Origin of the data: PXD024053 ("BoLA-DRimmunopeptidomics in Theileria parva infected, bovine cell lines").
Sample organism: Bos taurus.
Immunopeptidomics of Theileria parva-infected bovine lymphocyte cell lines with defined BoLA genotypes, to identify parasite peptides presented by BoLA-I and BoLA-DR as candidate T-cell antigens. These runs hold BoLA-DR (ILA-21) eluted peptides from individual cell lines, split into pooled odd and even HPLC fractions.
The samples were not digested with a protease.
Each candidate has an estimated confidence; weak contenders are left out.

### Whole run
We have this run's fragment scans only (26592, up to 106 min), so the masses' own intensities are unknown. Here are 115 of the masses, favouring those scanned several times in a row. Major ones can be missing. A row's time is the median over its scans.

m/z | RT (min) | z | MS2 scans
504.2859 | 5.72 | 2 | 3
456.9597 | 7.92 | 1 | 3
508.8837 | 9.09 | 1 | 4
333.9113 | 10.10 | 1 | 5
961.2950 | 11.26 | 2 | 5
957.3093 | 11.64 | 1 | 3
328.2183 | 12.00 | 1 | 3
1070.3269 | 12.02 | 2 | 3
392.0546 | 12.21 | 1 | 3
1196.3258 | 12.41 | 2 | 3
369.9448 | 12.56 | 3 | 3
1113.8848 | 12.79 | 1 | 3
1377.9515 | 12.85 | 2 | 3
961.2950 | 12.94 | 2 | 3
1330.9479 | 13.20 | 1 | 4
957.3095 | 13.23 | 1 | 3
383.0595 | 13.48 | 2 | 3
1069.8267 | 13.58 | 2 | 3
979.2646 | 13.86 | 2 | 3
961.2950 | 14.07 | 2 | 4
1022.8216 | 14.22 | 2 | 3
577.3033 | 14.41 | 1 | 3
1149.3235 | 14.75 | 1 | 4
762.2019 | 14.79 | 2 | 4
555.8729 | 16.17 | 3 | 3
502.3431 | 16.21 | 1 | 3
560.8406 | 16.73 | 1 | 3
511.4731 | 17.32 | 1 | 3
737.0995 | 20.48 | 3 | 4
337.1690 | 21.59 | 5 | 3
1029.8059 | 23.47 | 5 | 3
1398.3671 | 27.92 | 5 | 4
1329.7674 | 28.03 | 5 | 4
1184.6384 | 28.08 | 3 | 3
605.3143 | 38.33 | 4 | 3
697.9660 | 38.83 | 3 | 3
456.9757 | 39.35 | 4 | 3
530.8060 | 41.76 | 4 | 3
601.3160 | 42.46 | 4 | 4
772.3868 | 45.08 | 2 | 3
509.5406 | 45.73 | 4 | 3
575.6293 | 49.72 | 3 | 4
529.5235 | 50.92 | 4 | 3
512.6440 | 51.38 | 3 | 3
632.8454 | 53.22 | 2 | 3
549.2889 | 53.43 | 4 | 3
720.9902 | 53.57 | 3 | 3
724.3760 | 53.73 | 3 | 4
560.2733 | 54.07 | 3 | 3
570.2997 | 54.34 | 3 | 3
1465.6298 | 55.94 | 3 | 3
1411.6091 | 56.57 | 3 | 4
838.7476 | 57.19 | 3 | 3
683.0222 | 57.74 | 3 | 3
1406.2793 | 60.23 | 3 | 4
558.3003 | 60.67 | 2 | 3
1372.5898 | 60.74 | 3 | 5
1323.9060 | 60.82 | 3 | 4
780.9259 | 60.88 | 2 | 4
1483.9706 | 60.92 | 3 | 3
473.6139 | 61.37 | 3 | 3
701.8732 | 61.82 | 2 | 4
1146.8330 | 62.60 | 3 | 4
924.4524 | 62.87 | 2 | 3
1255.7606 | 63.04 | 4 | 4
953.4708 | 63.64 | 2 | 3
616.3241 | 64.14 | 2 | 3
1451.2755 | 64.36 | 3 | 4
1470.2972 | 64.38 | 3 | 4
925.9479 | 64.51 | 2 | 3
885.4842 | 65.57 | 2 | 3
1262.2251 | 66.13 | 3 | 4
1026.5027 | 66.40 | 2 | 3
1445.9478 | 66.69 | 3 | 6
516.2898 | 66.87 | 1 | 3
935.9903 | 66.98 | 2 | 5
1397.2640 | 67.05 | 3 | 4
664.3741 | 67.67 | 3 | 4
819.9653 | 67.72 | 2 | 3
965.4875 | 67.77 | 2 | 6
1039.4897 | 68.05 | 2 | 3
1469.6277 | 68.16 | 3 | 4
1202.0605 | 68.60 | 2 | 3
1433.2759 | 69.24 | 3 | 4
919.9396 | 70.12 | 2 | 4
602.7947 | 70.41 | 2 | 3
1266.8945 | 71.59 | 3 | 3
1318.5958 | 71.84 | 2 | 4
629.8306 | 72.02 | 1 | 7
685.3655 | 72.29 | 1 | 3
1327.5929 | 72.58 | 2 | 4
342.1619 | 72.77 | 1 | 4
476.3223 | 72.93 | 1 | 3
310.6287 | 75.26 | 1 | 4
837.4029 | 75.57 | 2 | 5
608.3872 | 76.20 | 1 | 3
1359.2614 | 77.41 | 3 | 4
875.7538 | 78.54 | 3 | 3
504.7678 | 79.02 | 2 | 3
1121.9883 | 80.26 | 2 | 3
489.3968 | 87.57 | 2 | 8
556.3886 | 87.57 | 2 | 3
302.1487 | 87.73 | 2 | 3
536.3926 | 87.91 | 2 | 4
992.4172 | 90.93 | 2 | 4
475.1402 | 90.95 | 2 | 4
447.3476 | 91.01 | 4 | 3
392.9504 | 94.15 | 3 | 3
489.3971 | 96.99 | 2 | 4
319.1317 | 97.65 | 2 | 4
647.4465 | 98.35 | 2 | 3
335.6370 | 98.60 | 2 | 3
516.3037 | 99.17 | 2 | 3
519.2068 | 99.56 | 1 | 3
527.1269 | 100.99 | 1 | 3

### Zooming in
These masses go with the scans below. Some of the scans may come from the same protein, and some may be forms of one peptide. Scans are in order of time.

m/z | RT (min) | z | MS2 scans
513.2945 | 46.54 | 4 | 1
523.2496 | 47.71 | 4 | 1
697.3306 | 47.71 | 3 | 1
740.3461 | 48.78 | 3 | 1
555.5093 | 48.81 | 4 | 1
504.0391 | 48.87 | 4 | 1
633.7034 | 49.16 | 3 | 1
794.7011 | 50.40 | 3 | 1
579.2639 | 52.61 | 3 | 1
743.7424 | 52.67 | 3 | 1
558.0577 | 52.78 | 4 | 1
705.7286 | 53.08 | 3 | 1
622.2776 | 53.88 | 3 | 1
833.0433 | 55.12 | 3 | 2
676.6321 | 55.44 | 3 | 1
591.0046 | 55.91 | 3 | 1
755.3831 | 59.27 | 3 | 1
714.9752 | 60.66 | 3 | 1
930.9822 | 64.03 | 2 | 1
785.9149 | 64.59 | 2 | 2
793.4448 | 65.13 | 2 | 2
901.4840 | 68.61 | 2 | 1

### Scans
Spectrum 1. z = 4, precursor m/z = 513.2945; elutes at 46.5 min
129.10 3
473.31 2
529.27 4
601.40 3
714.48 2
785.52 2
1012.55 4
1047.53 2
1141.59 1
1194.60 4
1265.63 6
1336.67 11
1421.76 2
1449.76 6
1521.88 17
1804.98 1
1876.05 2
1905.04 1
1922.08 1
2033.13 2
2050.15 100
What each peak is: 473.31 [y4]; 601.40 [y5]; 714.48 [y6]; 785.52 [y7]; 1521.88 [y14]; 529.27 [b5]; 1047.53 [b10]; 1194.60 [b11]; 1265.63 [b12]; 1336.67 [b13]; 1449.76 [b14]; 1804.98 [b17]; 129.10 [y1-H2O]; 1421.76 [a14]; 2050.15 [p]
Proposed peptide: VRASDGRFASFAAIKINVK [0.90]

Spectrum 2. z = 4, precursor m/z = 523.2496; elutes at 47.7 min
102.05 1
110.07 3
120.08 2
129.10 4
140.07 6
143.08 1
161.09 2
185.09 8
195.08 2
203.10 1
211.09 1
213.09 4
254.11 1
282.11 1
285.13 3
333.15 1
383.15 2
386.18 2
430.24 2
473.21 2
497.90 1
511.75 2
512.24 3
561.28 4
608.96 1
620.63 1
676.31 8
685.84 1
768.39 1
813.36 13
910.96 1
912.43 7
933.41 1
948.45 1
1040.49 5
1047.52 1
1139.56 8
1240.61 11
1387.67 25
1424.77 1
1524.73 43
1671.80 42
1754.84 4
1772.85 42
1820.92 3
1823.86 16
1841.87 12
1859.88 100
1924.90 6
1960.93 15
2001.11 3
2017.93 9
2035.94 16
What each peak is: 430.24 [y4]; 561.28 [y5]; 676.31 [y6]; 813.36 [y7]; 912.43 [y8]; 1040.49 [y9]; 1139.56 [y10]; 1240.61 [y11]; 1387.67 [y12]; 1524.73 [y13]; 1671.80 [y14]; 1772.85 [y15]; 1859.88 [y16]; 620.63 [y16^3]; 1960.93 [y17]; 511.75 [y9-H2O^2]; 512.24 [y9-NH3^2]; 1754.84 [y15-H2O]; 1841.87 [y16-H2O]; 213.09 [b2-H2O]; 933.41 [b8-H2O]; 102.05 [a1]; 203.10 [a2]; 285.13 [internal-FH]; 386.18 [internal-TFH]; 473.21 [internal-STFH]; 110.07 [imm(H)]; 120.08 [imm(F)]
Proposed peptide: ETSTFHFTVQVHDMGTPR [0.99]

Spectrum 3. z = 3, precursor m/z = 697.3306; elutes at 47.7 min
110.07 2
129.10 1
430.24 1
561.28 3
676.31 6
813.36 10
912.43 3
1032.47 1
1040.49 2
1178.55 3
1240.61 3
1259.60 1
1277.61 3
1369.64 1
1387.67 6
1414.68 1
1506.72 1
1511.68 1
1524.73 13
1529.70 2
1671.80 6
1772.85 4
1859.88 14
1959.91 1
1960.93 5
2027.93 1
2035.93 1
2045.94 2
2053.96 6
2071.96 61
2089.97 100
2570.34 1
The same neutral mass as scan 2, in a different charge state and at about the same time. The peaks in common include that scan's y9, y11, y12, y13, y14, y15, y16 and y17.
What each peak is: 430.24 [y4]; 561.28 [y5]; 676.31 [y6]; 813.36 [y7]; 912.43 [y8]; 1040.49 [y9]; 1240.61 [y11]; 1387.67 [y12]; 1524.73 [y13]; 1671.80 [y14]; 1772.85 [y15]; 1859.88 [y16]; 1960.93 [y17]; 1178.55 [b10]; 1277.61 [b11]; 1414.68 [b12]; 1529.70 [b13]; 1506.72 [y13-H2O]; 1032.47 [b9-H2O]; 1259.60 [b11-H2O]; 1511.68 [b13-H2O]; 2089.97 [p]; 110.07 [imm(H)]
Proposed peptide: ETSTFHFTVQVHDMGTPR [0.99]

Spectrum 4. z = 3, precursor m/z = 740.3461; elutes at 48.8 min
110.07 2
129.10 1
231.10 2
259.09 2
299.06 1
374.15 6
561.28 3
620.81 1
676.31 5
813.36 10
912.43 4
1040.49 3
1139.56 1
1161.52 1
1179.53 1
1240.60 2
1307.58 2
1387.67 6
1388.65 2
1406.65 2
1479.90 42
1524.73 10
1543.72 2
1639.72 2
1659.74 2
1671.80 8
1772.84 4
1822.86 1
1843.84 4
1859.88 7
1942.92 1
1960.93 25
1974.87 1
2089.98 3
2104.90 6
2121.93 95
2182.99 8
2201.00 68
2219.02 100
Against scan 3, the neutral mass is about 129.05 Da heavier. Shared peaks include that scan's y9, y11, y12, y13, y14, y15, y16 and y17. Moved by the same mass: scan 3's b10 to 1307.58 (b11 here), b11 to 1406.65 (b12 here), b12 to 1543.72 (b13 here).
What each peak is: 561.28 [y5]; 676.31 [y6]; 813.36 [y7]; 912.43 [y8]; 1040.49 [y9]; 1139.56 [y10]; 1240.60 [y11]; 620.81 [y11^2]; 1387.67 [y12]; 1524.73 [y13]; 1671.80 [y14]; 1772.84 [y15]; 1859.88 [y16]; 1960.93 [y17]; 2089.98 [y18]; 259.09 [b2]; 1179.53 [b10]; 1307.58 [b11]; 1406.65 [b12]; 1543.72 [b13]; 1942.92 [y17-H2O]; 1161.52 [b10-H2O]; 1388.65 [b12-H2O]; 231.10 [a2]; 2219.02 [p]; 110.07 [imm(H)]
Proposed peptide: EETSTFHFTVQVHDMGTPR [0.99]

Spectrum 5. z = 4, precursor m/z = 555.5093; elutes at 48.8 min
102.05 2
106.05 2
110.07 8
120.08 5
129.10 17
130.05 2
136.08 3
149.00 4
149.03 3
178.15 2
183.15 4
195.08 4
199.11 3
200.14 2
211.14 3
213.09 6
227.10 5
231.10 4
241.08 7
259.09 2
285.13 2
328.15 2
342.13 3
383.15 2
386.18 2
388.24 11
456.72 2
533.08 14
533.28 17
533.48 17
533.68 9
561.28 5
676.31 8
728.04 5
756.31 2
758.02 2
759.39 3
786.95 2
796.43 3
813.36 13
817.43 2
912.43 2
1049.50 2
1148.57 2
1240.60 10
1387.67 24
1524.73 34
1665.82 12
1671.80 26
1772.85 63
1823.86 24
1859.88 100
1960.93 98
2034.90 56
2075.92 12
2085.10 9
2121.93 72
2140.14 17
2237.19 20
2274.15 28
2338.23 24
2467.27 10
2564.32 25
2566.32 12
Same neutral mass as scan 4, at another charge and at about the same time. The peaks in common include scan 4's y8, y11, y12, y13, y14, y15, y16 and y17.
What each peak is: 561.28 [y5]; 676.31 [y6]; 813.36 [y7]; 912.43 [y8]; 456.72 [y8^2]; 1240.60 [y11]; 1387.67 [y12]; 1524.73 [y13]; 1671.80 [y14]; 1772.85 [y15]; 1859.88 [y16]; 1960.93 [y17]; 259.09 [b2]; 241.08 [b2-H2O]; 342.13 [b3-H2O]; 102.05 [a1]; 231.10 [a2]; 199.11 [internal-TP]; 285.13 [internal-FH]; 386.18 [internal-TFH]; 110.07 [imm(H)]; 120.08 [imm(F)]
Proposed peptide: EETSTFHFTVQVHDMGTPR [0.99]

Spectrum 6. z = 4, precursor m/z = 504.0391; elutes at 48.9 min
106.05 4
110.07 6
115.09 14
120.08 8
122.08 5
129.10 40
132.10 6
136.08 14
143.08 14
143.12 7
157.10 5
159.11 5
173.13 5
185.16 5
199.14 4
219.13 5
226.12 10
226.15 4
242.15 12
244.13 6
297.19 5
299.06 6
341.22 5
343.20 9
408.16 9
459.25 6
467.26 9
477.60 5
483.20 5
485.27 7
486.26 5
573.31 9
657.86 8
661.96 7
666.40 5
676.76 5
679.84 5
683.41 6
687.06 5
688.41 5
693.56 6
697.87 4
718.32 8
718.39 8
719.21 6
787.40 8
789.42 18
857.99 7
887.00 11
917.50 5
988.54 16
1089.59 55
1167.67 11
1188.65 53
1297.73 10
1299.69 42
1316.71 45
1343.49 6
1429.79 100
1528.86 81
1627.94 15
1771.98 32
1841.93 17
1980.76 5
What each peak is: 917.50 [y8]; 459.25 [y8^2]; 988.54 [y9]; 1089.59 [y10]; 1188.65 [y11]; 1316.71 [y12]; 1429.79 [y13]; 1528.86 [y14]; 1627.94 [y15]; 857.99 [y16^2]; 1771.98 [y17]; 143.08 [b2]; 242.15 [b3]; 485.27 [b6]; 244.13 [y2-NH3]; 787.40 [y7-NH3]; 486.26 [y9-NH3^2]; 1299.69 [y12-NH3]; 467.26 [b6-H2O]; 115.09 [a2]; 129.10 [internal-VG-CO]; 157.10 [internal-VG]; 199.14 [internal-VV]; 341.22 [internal-VLQ]; 343.20 [internal-VGSV]
Proposed peptide: AAVGSVVLQVTALDKDKGKN [0.99]

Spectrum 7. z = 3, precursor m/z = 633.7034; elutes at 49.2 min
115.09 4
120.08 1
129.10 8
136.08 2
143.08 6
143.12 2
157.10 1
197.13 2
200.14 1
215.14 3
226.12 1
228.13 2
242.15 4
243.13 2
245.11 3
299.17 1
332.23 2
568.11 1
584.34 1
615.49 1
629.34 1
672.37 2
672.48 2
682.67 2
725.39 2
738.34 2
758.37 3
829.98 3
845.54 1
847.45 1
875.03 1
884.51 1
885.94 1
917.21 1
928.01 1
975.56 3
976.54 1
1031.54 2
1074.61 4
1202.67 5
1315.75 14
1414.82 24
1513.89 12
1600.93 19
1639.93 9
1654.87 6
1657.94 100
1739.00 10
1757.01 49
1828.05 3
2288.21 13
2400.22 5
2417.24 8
Relative to scan 6, the neutral mass is about 114.04 Da lighter. Recurring here: scan 6's b2 and b3. Shifted by that mass: that scan's y11 to 1074.61 (y10 here), y12 to 1202.67 (y11 here), y13 to 1315.75 (y12 here), y14 to 1414.82 (y13 here), y15 to 1513.89 (y14 here).
What each peak is: 332.23 [y3]; 1074.61 [y10]; 1202.67 [y11]; 1315.75 [y12]; 1414.82 [y13]; 1513.89 [y14]; 1600.93 [y15]; 1657.94 [y16]; 1757.01 [y17]; 1828.05 [y18]; 143.08 [b2]; 242.15 [b3]; 299.17 [b4]; 584.34 [b7]; 129.10 [y1-H2O]; 1639.93 [y16-H2O]; 1739.00 [y17-H2O]; 115.09 [a2]; 157.10 [internal-VG]; 200.14 [internal-QV-CO]; 228.13 [internal-QV]
Proposed peptide: AAVGSVVLQVTALDKDKGK [0.99]

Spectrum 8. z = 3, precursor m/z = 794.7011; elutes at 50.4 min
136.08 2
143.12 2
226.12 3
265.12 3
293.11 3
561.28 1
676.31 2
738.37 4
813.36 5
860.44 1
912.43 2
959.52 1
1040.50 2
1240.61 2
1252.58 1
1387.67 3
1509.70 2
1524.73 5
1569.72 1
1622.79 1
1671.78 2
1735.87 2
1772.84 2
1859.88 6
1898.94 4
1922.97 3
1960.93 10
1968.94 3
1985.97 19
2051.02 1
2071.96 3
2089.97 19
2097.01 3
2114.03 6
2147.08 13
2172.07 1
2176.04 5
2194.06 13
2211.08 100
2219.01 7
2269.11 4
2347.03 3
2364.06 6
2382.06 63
Relative to scan 4, this peptide measures about 163.07 Da heavier. Shared peaks include scan 4's y9, y11, y12, y13, y15, y16, y17 and y18. Shifted by that mass: that scan's b12 to 1569.72 (b13 here).
What each peak is: 561.28 [y5]; 676.31 [y6]; 813.36 [y7]; 912.43 [y8]; 1040.50 [y9]; 1240.61 [y11]; 1387.67 [y12]; 1524.73 [y13]; 1772.84 [y15]; 1859.88 [y16]; 1960.93 [y17]; 2089.97 [y18]; 2219.01 [y19]; 293.11 [b2]; 1569.72 [b13]; 2071.96 [y18-H2O]; 265.12 [a2]; 2382.06 [p]; 136.08 [imm(Y)]
Proposed peptide: YEETSTFHFTVQVHDMGTPR [0.99]

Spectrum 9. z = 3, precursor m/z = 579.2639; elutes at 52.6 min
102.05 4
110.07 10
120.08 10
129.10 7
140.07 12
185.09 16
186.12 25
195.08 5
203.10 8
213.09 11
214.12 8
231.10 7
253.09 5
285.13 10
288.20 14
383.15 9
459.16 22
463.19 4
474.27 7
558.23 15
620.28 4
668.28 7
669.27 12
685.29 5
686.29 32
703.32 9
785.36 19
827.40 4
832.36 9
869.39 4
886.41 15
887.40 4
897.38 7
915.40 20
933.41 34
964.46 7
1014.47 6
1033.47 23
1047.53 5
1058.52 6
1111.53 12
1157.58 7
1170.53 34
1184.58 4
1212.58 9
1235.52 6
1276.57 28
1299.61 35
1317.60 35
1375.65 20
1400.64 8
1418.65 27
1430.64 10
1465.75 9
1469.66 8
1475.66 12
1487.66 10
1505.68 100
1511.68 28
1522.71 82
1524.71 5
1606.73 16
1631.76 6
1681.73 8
Against scan 2, this peptide measures about 354.20 Da lighter. Moved by the same mass: that scan's y7 to 459.16 (y4 here), y8 to 558.23 (y5 here), y9 to 686.29 (y6 here), y10 to 785.36 (y7 here), y11 to 886.41 (y8 here).
What each peak is: 459.16 [y4]; 558.23 [y5]; 686.29 [y6]; 785.36 [y7]; 886.41 [y8]; 1033.47 [y9]; 1170.53 [y10]; 1317.60 [y11]; 1418.65 [y12]; 1505.68 [y13]; 1606.73 [y14]; 231.10 [b2]; 668.28 [y6-H2O]; 669.27 [y6-NH3]; 1400.64 [y12-H2O]; 1487.66 [y13-H2O]; 213.09 [b2-H2O]; 685.29 [b6-H2O]; 832.36 [b7-H2O]; 933.41 [b8-H2O]; 1511.68 [b13-H2O]; 102.05 [a1]; 203.10 [a2]; 253.09 [internal-HD]; 285.13 [internal-FH]; 110.07 [imm(H)]; 120.08 [imm(F)]
Proposed peptide: ETSTFHFTVQVHDMG [0.99]

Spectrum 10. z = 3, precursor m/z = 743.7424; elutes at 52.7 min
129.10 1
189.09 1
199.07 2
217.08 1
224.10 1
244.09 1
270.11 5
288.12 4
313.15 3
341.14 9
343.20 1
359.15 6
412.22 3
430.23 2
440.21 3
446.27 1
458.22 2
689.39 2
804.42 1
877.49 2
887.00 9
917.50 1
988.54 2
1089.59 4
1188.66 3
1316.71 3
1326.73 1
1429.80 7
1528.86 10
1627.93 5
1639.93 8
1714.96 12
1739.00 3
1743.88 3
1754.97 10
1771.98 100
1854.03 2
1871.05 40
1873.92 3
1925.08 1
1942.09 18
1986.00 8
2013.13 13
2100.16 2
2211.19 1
Against scan 6, the neutral mass is about 216.08 Da heavier. Shared peaks include scan 6's y9, y10, y11, y12, y13, y14, y15 and y17. Shifted by that mass: scan 6's b2 to 359.15 (b4 here), b3 to 458.22 (b5 here).
What each peak is: 446.27 [y4]; 689.39 [y6]; 804.42 [y7]; 917.50 [y8]; 988.54 [y9]; 1089.59 [y10]; 1188.66 [y11]; 1316.71 [y12]; 1429.80 [y13]; 1528.86 [y14]; 1627.93 [y15]; 1714.96 [y16]; 1771.98 [y17]; 1871.05 [y18]; 1942.09 [y19]; 2013.13 [y20]; 2100.16 [y21]; 217.08 [b2]; 288.12 [b3]; 359.15 [b4]; 458.22 [b5]; 1754.97 [y17-NH3]; 877.49 [y17-H2O^2]; 1854.03 [y18-NH3]; 1925.08 [y19-NH3]; 199.07 [b2-H2O]; 270.11 [b3-H2O]; 341.14 [b4-H2O]; 440.21 [b5-H2O]; 189.09 [a2]; 430.23 [a5]; 343.20 [internal-VGSV]
Proposed peptide: ESAAVGSVVLQVTALDKDKGKN [0.99]

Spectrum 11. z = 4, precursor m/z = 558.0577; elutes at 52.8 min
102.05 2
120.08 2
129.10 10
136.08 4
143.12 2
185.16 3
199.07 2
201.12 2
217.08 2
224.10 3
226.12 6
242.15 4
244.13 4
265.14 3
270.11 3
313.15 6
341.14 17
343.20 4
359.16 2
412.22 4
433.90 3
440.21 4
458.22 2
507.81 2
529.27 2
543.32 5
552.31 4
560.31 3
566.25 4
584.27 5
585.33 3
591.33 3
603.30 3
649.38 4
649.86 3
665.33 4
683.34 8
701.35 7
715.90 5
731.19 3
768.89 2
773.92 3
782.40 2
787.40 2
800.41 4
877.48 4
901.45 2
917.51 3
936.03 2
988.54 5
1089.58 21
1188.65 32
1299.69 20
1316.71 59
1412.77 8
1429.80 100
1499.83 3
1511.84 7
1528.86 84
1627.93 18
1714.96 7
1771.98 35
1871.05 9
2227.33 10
Same neutral mass as scan 10, in a different charge state and at about the same time. The peaks in common include that scan's y11, y12, y13, y14, y15, y16, y17 and y18.
What each peak is: 917.51 [y8]; 988.54 [y9]; 1089.58 [y10]; 1188.65 [y11]; 1316.71 [y12]; 1429.80 [y13]; 1528.86 [y14]; 1627.93 [y15]; 543.32 [y15^3]; 1714.96 [y16]; 1771.98 [y17]; 591.33 [y17^3]; 1871.05 [y18]; 936.03 [y18^2]; 217.08 [b2]; 359.16 [b4]; 458.22 [b5]; 701.35 [b8]; 800.41 [b9]; 244.13 [y2-NH3]; 787.40 [y7-NH3]; 1299.69 [y12-NH3]; 649.86 [y12-H2O^2]; 1412.77 [y13-NH3]; 1511.84 [y14-NH3]; 877.48 [y17-H2O^2]; 199.07 [b2-H2O]; 270.11 [b3-H2O]; 341.14 [b4-H2O]; 440.21 [b5-H2O]; 584.27 [b7-H2O]; 683.34 [b8-H2O]; 782.40 [b9-H2O]; 102.05 [a1]; 201.12 [internal-VT]; 242.15 [internal-LQ]; 343.20 [internal-VGSV]
Proposed peptide: ESAAVGSVVLQVTALDKDKGKN [0.99]

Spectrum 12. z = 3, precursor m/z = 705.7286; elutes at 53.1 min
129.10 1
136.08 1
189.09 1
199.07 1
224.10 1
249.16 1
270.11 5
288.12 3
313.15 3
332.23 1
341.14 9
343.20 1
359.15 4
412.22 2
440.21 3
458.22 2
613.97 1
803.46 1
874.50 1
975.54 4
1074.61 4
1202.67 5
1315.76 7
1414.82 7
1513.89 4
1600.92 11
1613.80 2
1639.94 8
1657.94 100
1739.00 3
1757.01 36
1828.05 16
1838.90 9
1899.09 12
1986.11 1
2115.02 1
Against scan 11, the neutral mass is about 114.04 Da lighter. Shared peaks include that scan's b4 and b5. Shifted by that mass: scan 11's y8 to 803.46 (y7 here), y9 to 874.50 (y8 here), y10 to 975.54 (y9 here), y11 to 1074.61 (y10 here), y12 to 1202.67 (y11 here).
What each peak is: 332.23 [y3]; 803.46 [y7]; 874.50 [y8]; 975.54 [y9]; 1074.61 [y10]; 1202.67 [y11]; 1315.76 [y12]; 1414.82 [y13]; 1513.89 [y14]; 1600.92 [y15]; 1657.94 [y16]; 1757.01 [y17]; 1828.05 [y18]; 1899.09 [y19]; 1986.11 [y20]; 288.12 [b3]; 359.15 [b4]; 458.22 [b5]; 129.10 [y1-H2O]; 1639.94 [y16-H2O]; 1739.00 [y17-H2O]; 199.07 [b2-H2O]; 270.11 [b3-H2O]; 341.14 [b4-H2O]; 440.21 [b5-H2O]; 189.09 [a2]; 343.20 [internal-VGSV]
Proposed peptide: ESAAVGSVVLQVTALDKDKGK [0.99]

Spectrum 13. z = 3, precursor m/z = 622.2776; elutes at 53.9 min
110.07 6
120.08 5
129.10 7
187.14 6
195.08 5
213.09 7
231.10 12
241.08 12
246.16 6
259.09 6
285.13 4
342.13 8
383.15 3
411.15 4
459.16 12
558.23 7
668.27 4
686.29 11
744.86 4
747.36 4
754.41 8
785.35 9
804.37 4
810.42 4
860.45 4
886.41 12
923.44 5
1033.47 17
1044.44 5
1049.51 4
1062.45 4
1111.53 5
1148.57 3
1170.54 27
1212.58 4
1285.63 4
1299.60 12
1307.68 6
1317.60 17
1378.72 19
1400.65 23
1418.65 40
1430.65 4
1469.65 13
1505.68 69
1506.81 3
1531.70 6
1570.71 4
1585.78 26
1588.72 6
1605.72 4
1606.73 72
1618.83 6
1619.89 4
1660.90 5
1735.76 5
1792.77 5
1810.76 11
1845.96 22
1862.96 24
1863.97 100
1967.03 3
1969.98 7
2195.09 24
Against scan 9, the neutral mass is about 129.04 Da heavier. Recurring here: scan 9's y7, y8, y9, y10, y11, y12, y13 and y14.
What each peak is: 459.16 [y4]; 558.23 [y5]; 686.29 [y6]; 785.35 [y7]; 886.41 [y8]; 1033.47 [y9]; 1170.54 [y10]; 1317.60 [y11]; 1418.65 [y12]; 1505.68 [y13]; 1606.73 [y14]; 1735.76 [y15]; 259.09 [b2]; 1588.72 [y14-H2O]; 241.08 [b2-H2O]; 342.13 [b3-H2O]; 1062.45 [b9-H2O]; 231.10 [a2]; 285.13 [internal-FH]; 110.07 [imm(H)]; 120.08 [imm(F)]
Proposed peptide: EETSTFHFTVQVHDMG [0.99]

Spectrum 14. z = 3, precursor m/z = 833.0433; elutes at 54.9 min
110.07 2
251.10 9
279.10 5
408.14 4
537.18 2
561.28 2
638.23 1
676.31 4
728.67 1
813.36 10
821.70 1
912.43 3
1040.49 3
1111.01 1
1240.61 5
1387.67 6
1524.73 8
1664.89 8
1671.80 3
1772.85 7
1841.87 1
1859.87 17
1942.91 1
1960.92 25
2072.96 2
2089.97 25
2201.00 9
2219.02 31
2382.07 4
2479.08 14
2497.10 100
Compared with scan 8, this peptide measures about 115.03 Da heavier. Recurring here: that scan's y11, y12, y13, y15, y16, y17, y18 and y19. Shifted by that mass: scan 8's b2 to 408.14 (b3 here).
What each peak is: 561.28 [y5]; 676.31 [y6]; 813.36 [y7]; 912.43 [y8]; 1040.49 [y9]; 1240.61 [y11]; 1387.67 [y12]; 1524.73 [y13]; 1671.80 [y14]; 1772.85 [y15]; 1859.87 [y16]; 1960.92 [y17]; 2089.97 [y18]; 2219.02 [y19]; 2382.07 [y20]; 279.10 [b2]; 408.14 [b3]; 537.18 [b4]; 638.23 [b5]; 1841.87 [y16-H2O]; 1942.91 [y17-H2O]; 2201.00 [y19-H2O]; 251.10 [a2]; 2497.10 [p]; 110.07 [imm(H)]
Proposed peptide: DYEETSTFHFTVQVHDMGTPR [0.99]

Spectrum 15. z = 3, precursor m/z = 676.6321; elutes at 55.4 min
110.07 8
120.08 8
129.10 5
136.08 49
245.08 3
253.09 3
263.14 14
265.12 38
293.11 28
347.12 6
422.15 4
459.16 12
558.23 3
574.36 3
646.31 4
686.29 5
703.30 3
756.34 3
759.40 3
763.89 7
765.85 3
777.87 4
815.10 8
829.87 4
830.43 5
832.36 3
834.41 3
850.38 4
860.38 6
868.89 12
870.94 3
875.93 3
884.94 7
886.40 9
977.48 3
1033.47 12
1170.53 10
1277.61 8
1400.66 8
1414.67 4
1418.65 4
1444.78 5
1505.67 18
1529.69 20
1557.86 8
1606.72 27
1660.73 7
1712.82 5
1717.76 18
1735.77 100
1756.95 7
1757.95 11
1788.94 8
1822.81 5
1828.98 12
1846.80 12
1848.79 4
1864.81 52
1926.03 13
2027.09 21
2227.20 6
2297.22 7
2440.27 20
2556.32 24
Against scan 13, the neutral mass is about 163.06 Da heavier. The peaks in common include that scan's y6, y8, y9, y10, y12, y13, y14 and y15. Shifted by that mass: that scan's b2 to 422.15 (b3 here).
What each peak is: 459.16 [y4]; 558.23 [y5]; 686.29 [y6]; 886.40 [y8]; 1033.47 [y9]; 1170.53 [y10]; 1418.65 [y12]; 1505.67 [y13]; 1606.72 [y14]; 1735.77 [y15]; 1864.81 [y16]; 293.11 [b2]; 422.15 [b3]; 1717.76 [y15-H2O]; 1846.80 [y16-H2O]; 265.12 [a2]; 253.09 [internal-HD]; 110.07 [imm(H)]; 120.08 [imm(F)]; 136.08 [imm(Y)]
Proposed peptide: YEETSTFHFTVQVHDMG [0.99]

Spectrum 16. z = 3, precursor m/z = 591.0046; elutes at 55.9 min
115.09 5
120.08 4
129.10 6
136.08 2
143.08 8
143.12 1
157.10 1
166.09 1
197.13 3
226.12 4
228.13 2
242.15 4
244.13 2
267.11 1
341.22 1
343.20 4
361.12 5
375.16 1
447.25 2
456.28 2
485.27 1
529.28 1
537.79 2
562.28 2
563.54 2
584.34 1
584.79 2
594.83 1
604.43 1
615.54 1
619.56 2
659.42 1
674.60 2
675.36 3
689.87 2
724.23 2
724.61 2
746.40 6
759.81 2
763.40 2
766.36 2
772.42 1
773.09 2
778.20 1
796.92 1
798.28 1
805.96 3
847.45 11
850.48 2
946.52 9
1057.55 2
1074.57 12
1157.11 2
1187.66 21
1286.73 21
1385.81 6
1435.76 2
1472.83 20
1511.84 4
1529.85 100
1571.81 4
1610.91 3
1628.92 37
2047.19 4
Compared with scan 7, this peptide measures about 128.10 Da lighter. Recurring here: scan 7's b2, b3 and b7. Moved by the same mass: that scan's y10 to 946.52 (y9 here), y11 to 1074.57 (y10 here), y12 to 1187.66 (y11 here), y13 to 1286.73 (y12 here), y14 to 1385.81 (y13 here).
What each peak is: 447.25 [y4]; 562.28 [y5]; 675.36 [y6]; 746.40 [y7]; 847.45 [y8]; 946.52 [y9]; 1074.57 [y10]; 537.79 [y10^2]; 1187.66 [y11]; 1286.73 [y12]; 1385.81 [y13]; 1472.83 [y14]; 1529.85 [y15]; 1628.92 [y16]; 850.48 [y17^2]; 143.08 [b2]; 242.15 [b3]; 485.27 [b6]; 584.34 [b7]; 1057.55 [y10-NH3]; 529.28 [y10-NH3^2]; 1511.84 [y15-H2O]; 1610.91 [y16-H2O]; 805.96 [y16-H2O^2]; 115.09 [a2]; 129.10 [internal-VG-CO]; 157.10 [internal-VG]; 228.13 [internal-QV]; 244.13 [internal-DK]; 341.22 [internal-VLQ]; 343.20 [internal-VGSV]
Proposed peptide: AAVGSVVLQVTALDKDKG [0.99]

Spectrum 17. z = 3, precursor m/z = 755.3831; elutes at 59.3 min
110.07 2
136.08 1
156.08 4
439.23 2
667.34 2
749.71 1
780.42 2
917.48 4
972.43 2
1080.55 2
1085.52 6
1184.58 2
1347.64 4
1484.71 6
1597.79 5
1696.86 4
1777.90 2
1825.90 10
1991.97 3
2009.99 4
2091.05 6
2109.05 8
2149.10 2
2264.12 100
What each peak is: 156.08 [y1]; 439.23 [y4]; 667.34 [y6]; 780.42 [y7]; 917.48 [y8]; 1080.55 [y9]; 2149.10 [y19]; 972.43 [b9]; 1085.52 [b10]; 1184.58 [b11]; 1347.64 [b12]; 1484.71 [b13]; 1597.79 [b14]; 1696.86 [b15]; 1825.90 [b16]; 2009.99 [b18]; 2109.05 [b19]; 1991.97 [b18-H2O]; 2091.05 [b19-H2O]; 749.71 [p-NH3^3]; 2264.12 [p]; 110.07 [imm(H)]; 136.08 [imm(Y)]
Proposed peptide: DADRESNALLVYHIVEPSVH [0.99]

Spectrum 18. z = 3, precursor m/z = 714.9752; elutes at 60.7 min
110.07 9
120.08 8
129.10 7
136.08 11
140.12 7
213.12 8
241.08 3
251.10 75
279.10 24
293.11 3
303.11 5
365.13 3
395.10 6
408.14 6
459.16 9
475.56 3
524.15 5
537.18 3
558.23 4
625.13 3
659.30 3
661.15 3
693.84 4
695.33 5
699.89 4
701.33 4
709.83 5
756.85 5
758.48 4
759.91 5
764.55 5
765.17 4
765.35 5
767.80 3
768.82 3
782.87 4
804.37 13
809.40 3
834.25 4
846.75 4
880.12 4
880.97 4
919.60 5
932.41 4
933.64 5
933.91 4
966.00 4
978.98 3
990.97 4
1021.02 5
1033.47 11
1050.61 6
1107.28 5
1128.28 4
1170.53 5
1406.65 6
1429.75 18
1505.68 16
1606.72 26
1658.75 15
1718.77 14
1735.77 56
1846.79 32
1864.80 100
Relative to scan 15, this peptide measures about 115.03 Da heavier. Recurring here: scan 15's y4, y5, y9, y10, y13, y14, y15 and y16. Shifted by that mass: scan 15's b2 to 408.14 (b3 here), b3 to 537.18 (b4 here).
What each peak is: 459.16 [y4]; 558.23 [y5]; 1033.47 [y9]; 1170.53 [y10]; 659.30 [y11^2]; 709.83 [y12^2]; 1505.68 [y13]; 1606.72 [y14]; 1735.77 [y15]; 1864.80 [y16]; 279.10 [b2]; 408.14 [b3]; 537.18 [b4]; 1846.79 [y16-H2O]; 251.10 [a2]; 293.11 [internal-YE]; 110.07 [imm(H)]; 120.08 [imm(F)]; 136.08 [imm(Y)]
Proposed peptide: DYEETSTFHFTVQVHDMG [0.99]

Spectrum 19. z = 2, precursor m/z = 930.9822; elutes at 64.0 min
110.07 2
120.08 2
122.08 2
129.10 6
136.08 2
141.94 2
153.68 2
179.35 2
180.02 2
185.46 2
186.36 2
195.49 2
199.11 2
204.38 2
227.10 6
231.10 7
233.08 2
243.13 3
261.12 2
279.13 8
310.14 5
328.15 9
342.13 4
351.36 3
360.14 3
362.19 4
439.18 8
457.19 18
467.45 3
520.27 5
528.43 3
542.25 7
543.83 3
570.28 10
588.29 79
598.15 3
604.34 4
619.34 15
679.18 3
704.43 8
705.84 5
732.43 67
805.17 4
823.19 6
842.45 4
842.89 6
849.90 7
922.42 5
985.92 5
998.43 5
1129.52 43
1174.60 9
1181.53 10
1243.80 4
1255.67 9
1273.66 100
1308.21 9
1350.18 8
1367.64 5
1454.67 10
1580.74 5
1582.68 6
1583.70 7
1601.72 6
What each peak is: 362.19 [y3]; 588.29 [y5]; 1129.52 [y10]; 520.27 [b4]; 619.34 [b5]; 732.43 [b6]; 1174.60 [b10]; 1273.66 [b11]; 243.13 [y2-H2O]; 570.28 [y5-H2O]; 1255.67 [b11-H2O]; 704.43 [a6]; 199.11 [internal-PE-CO]; 227.10 [internal-PE]; 231.10 [internal-ET]; 310.14 [internal-PET-H2O]; 328.15 [internal-PET]; 342.13 [internal-PED]; 360.14 [internal-ETE]; 457.19 [internal-PETE]; 542.25 [internal-PEDTV]; 136.08 [imm(Y)]
Proposed peptide: KYEVVIPEDTVPETEI [0.90]
Looks chimeric with: YPFSSVTEEELNFDKG/2 at m/z 931.43, with 261.12 [b2]; 1181.53 [y10]; 1367.64 [y12]; 1454.67 [y13]; 1601.72 [y14]

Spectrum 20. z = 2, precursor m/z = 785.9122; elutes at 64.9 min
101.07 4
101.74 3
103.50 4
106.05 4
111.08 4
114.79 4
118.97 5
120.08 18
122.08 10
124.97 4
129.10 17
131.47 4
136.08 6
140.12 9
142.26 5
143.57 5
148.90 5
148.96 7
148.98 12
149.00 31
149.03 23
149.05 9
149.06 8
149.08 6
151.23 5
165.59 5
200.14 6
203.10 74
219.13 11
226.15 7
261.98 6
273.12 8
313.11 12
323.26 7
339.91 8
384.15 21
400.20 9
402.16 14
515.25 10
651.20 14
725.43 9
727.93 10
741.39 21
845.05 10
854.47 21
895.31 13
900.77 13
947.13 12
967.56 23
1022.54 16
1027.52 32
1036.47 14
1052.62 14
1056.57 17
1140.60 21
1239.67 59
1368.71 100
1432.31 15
What each peak is: 106.05 [y1]; 203.10 [y2]; 1056.57 [y9]; 402.16 [b4]; 515.25 [b5]; 1027.52 [b9]; 1140.60 [b10]; 1239.67 [b11]; 1368.71 [b12]; 313.11 [b3-H2O]; 384.15 [b4-H2O]; 273.12 [internal-SNA]; 400.20 [internal-VYH]; 136.08 [imm(Y)]
Proposed peptide: ESNALLVYHIVEPS [0.98]

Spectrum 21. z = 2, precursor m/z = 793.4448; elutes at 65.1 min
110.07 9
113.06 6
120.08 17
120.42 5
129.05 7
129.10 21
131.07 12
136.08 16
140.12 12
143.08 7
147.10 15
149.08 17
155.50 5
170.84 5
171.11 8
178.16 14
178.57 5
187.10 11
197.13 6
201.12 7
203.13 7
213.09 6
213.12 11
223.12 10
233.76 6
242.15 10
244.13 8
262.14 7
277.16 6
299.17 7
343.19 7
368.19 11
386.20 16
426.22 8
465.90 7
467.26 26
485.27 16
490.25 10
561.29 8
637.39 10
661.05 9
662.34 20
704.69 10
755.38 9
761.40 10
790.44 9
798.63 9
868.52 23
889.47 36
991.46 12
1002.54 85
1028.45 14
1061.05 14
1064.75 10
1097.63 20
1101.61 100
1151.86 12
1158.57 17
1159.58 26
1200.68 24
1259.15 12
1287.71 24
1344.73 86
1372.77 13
Relative to scan 16, the neutral mass is about 185.12 Da lighter. Recurring here: that scan's b2, b3 and b6. Moved by the same mass: that scan's y4 to 262.14 (y2 here), y6 to 490.25 (y4 here), y7 to 561.29 (y5 here), y8 to 662.34 (y6 here), y9 to 761.40 (y7 here).
What each peak is: 262.14 [y2]; 490.25 [y4]; 561.29 [y5]; 662.34 [y6]; 761.40 [y7]; 889.47 [y8]; 1002.54 [y9]; 1101.61 [y10]; 1200.68 [y11]; 1287.71 [y12]; 1344.73 [y13]; 143.08 [b2]; 242.15 [b3]; 299.17 [b4]; 386.20 [b5]; 485.27 [b6]; 244.13 [y2-H2O]; 368.19 [b5-H2O]; 467.26 [b6-H2O]; 171.11 [internal-AV]; 201.12 [internal-VT]; 343.19 [internal-VGSV]
Proposed peptide: AAVGSVVLQVTALDKD [0.99]

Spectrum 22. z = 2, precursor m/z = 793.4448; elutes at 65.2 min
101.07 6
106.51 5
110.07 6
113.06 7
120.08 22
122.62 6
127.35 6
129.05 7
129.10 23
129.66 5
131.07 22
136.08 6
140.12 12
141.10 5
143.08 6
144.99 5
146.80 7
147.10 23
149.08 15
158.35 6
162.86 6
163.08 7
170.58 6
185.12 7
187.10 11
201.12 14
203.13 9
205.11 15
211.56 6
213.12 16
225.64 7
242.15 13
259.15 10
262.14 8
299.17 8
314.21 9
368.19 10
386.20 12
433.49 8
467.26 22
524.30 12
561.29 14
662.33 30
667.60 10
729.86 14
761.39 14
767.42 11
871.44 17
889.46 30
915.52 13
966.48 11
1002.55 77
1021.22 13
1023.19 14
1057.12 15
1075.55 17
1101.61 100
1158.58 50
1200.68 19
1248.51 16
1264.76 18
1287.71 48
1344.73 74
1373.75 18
The same precursor as scan 21 and at about the same time. Shared peaks include scan 21's y5, y6, y8, y9, y10, y11, y12 and y13.
What each peak is: 262.14 [y2]; 561.29 [y5]; 662.33 [y6]; 889.46 [y8]; 1002.55 [y9]; 1101.61 [y10]; 1200.68 [y11]; 1287.71 [y12]; 1344.73 [y13]; 143.08 [b2]; 242.15 [b3]; 299.17 [b4]; 386.20 [b5]; 871.44 [y8-H2O]; 368.19 [b5-H2O]; 467.26 [b6-H2O]; 201.12 [internal-VT]; 101.07 [imm(Q)]
Proposed peptide: AAVGSVVLQVTALDKD [0.99]

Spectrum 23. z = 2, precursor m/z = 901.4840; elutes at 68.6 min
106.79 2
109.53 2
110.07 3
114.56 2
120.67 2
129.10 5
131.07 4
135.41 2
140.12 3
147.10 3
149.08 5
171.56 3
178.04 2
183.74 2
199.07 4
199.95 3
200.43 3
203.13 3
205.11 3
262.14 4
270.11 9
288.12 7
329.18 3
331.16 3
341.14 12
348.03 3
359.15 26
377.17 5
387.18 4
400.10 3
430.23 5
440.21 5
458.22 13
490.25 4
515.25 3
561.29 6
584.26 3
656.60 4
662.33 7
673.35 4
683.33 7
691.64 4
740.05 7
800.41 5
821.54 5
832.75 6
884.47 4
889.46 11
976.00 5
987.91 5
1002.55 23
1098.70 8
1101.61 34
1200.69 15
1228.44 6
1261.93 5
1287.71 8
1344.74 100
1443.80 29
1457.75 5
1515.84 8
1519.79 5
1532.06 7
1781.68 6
Relative to scan 21, the neutral mass is about 216.08 Da heavier. The peaks in common include scan 21's y5, y6, y8, y9, y10, y11, y12 and y13. Shifted by that mass: that scan's b2 to 359.15 (b4 here), b3 to 458.22 (b5 here), b4 to 515.25 (b6 here).
What each peak is: 262.14 [y2]; 377.17 [y3]; 490.25 [y4]; 561.29 [y5]; 662.33 [y6]; 889.46 [y8]; 1002.55 [y9]; 1101.61 [y10]; 1200.69 [y11]; 1287.71 [y12]; 1344.74 [y13]; 1443.80 [y14]; 288.12 [b3]; 359.15 [b4]; 458.22 [b5]; 515.25 [b6]; 800.41 [b9]; 199.07 [b2-H2O]; 270.11 [b3-H2O]; 341.14 [b4-H2O]; 440.21 [b5-H2O]; 584.26 [b7-H2O]; 683.33 [b8-H2O]; 331.16 [a4]; 430.23 [a5]; 329.18 [internal-QVT]
Proposed peptide: ESAAVGSVVLQVTALDKD [0.99]

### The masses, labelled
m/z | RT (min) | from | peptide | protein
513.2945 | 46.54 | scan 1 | VRASDGRFASFAAIKINVK | FAT1
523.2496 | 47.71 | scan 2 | ETSTFHFTVQVHDMGTPR | FAT1
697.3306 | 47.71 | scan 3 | ETSTFHFTVQVHDMGTPR | FAT1
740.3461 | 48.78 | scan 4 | EETSTFHFTVQVHDMGTPR | FAT1
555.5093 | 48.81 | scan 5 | EETSTFHFTVQVHDMGTPR | FAT1
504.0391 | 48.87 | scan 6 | AAVGSVVLQVTALDKDKGKN | FAT1
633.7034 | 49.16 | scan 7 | AAVGSVVLQVTALDKDKGK | FAT1
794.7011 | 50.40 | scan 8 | YEETSTFHFTVQVHDMGTPR | FAT1
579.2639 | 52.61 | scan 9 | ETSTFHFTVQVHDMG | FAT1
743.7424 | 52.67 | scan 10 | ESAAVGSVVLQVTALDKDKGKN | FAT1
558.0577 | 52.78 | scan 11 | ESAAVGSVVLQVTALDKDKGKN | FAT1
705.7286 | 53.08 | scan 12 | ESAAVGSVVLQVTALDKDKGK | FAT1
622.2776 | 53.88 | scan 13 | EETSTFHFTVQVHDMG | FAT1
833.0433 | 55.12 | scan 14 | DYEETSTFHFTVQVHDMGTPR | FAT1
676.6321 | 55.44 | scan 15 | YEETSTFHFTVQVHDMG | FAT1
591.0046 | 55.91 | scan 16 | AAVGSVVLQVTALDKDKG | FAT1
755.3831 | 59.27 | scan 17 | DADRESNALLVYHIVEPSVH | FAT1
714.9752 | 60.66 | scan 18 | DYEETSTFHFTVQVHDMG | FAT1
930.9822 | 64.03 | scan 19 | KYEVVIPEDTVPETEI | FAT1
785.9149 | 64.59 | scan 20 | ESNALLVYHIVEPS | FAT1
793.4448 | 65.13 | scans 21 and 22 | AAVGSVVLQVTALDKD | FAT1
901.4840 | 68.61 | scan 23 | ESAAVGSVVLQVTALDKD | FAT1

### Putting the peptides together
- Scans 1, 2, 3, 4, 5, 6, 7, 8, 9, 10, 11, 12, 13, 14, 15, 16, 17, 18, 19, 20, 21, 22 and 23: 19 peptides of FAT atypical cadherin 1 (FAT1, A0A3Q1M5W5). These scans cover residues 1460-1475, 1573-1594, 1798-1817, 1836-1856 and 1952-1970 of its 4600 residues.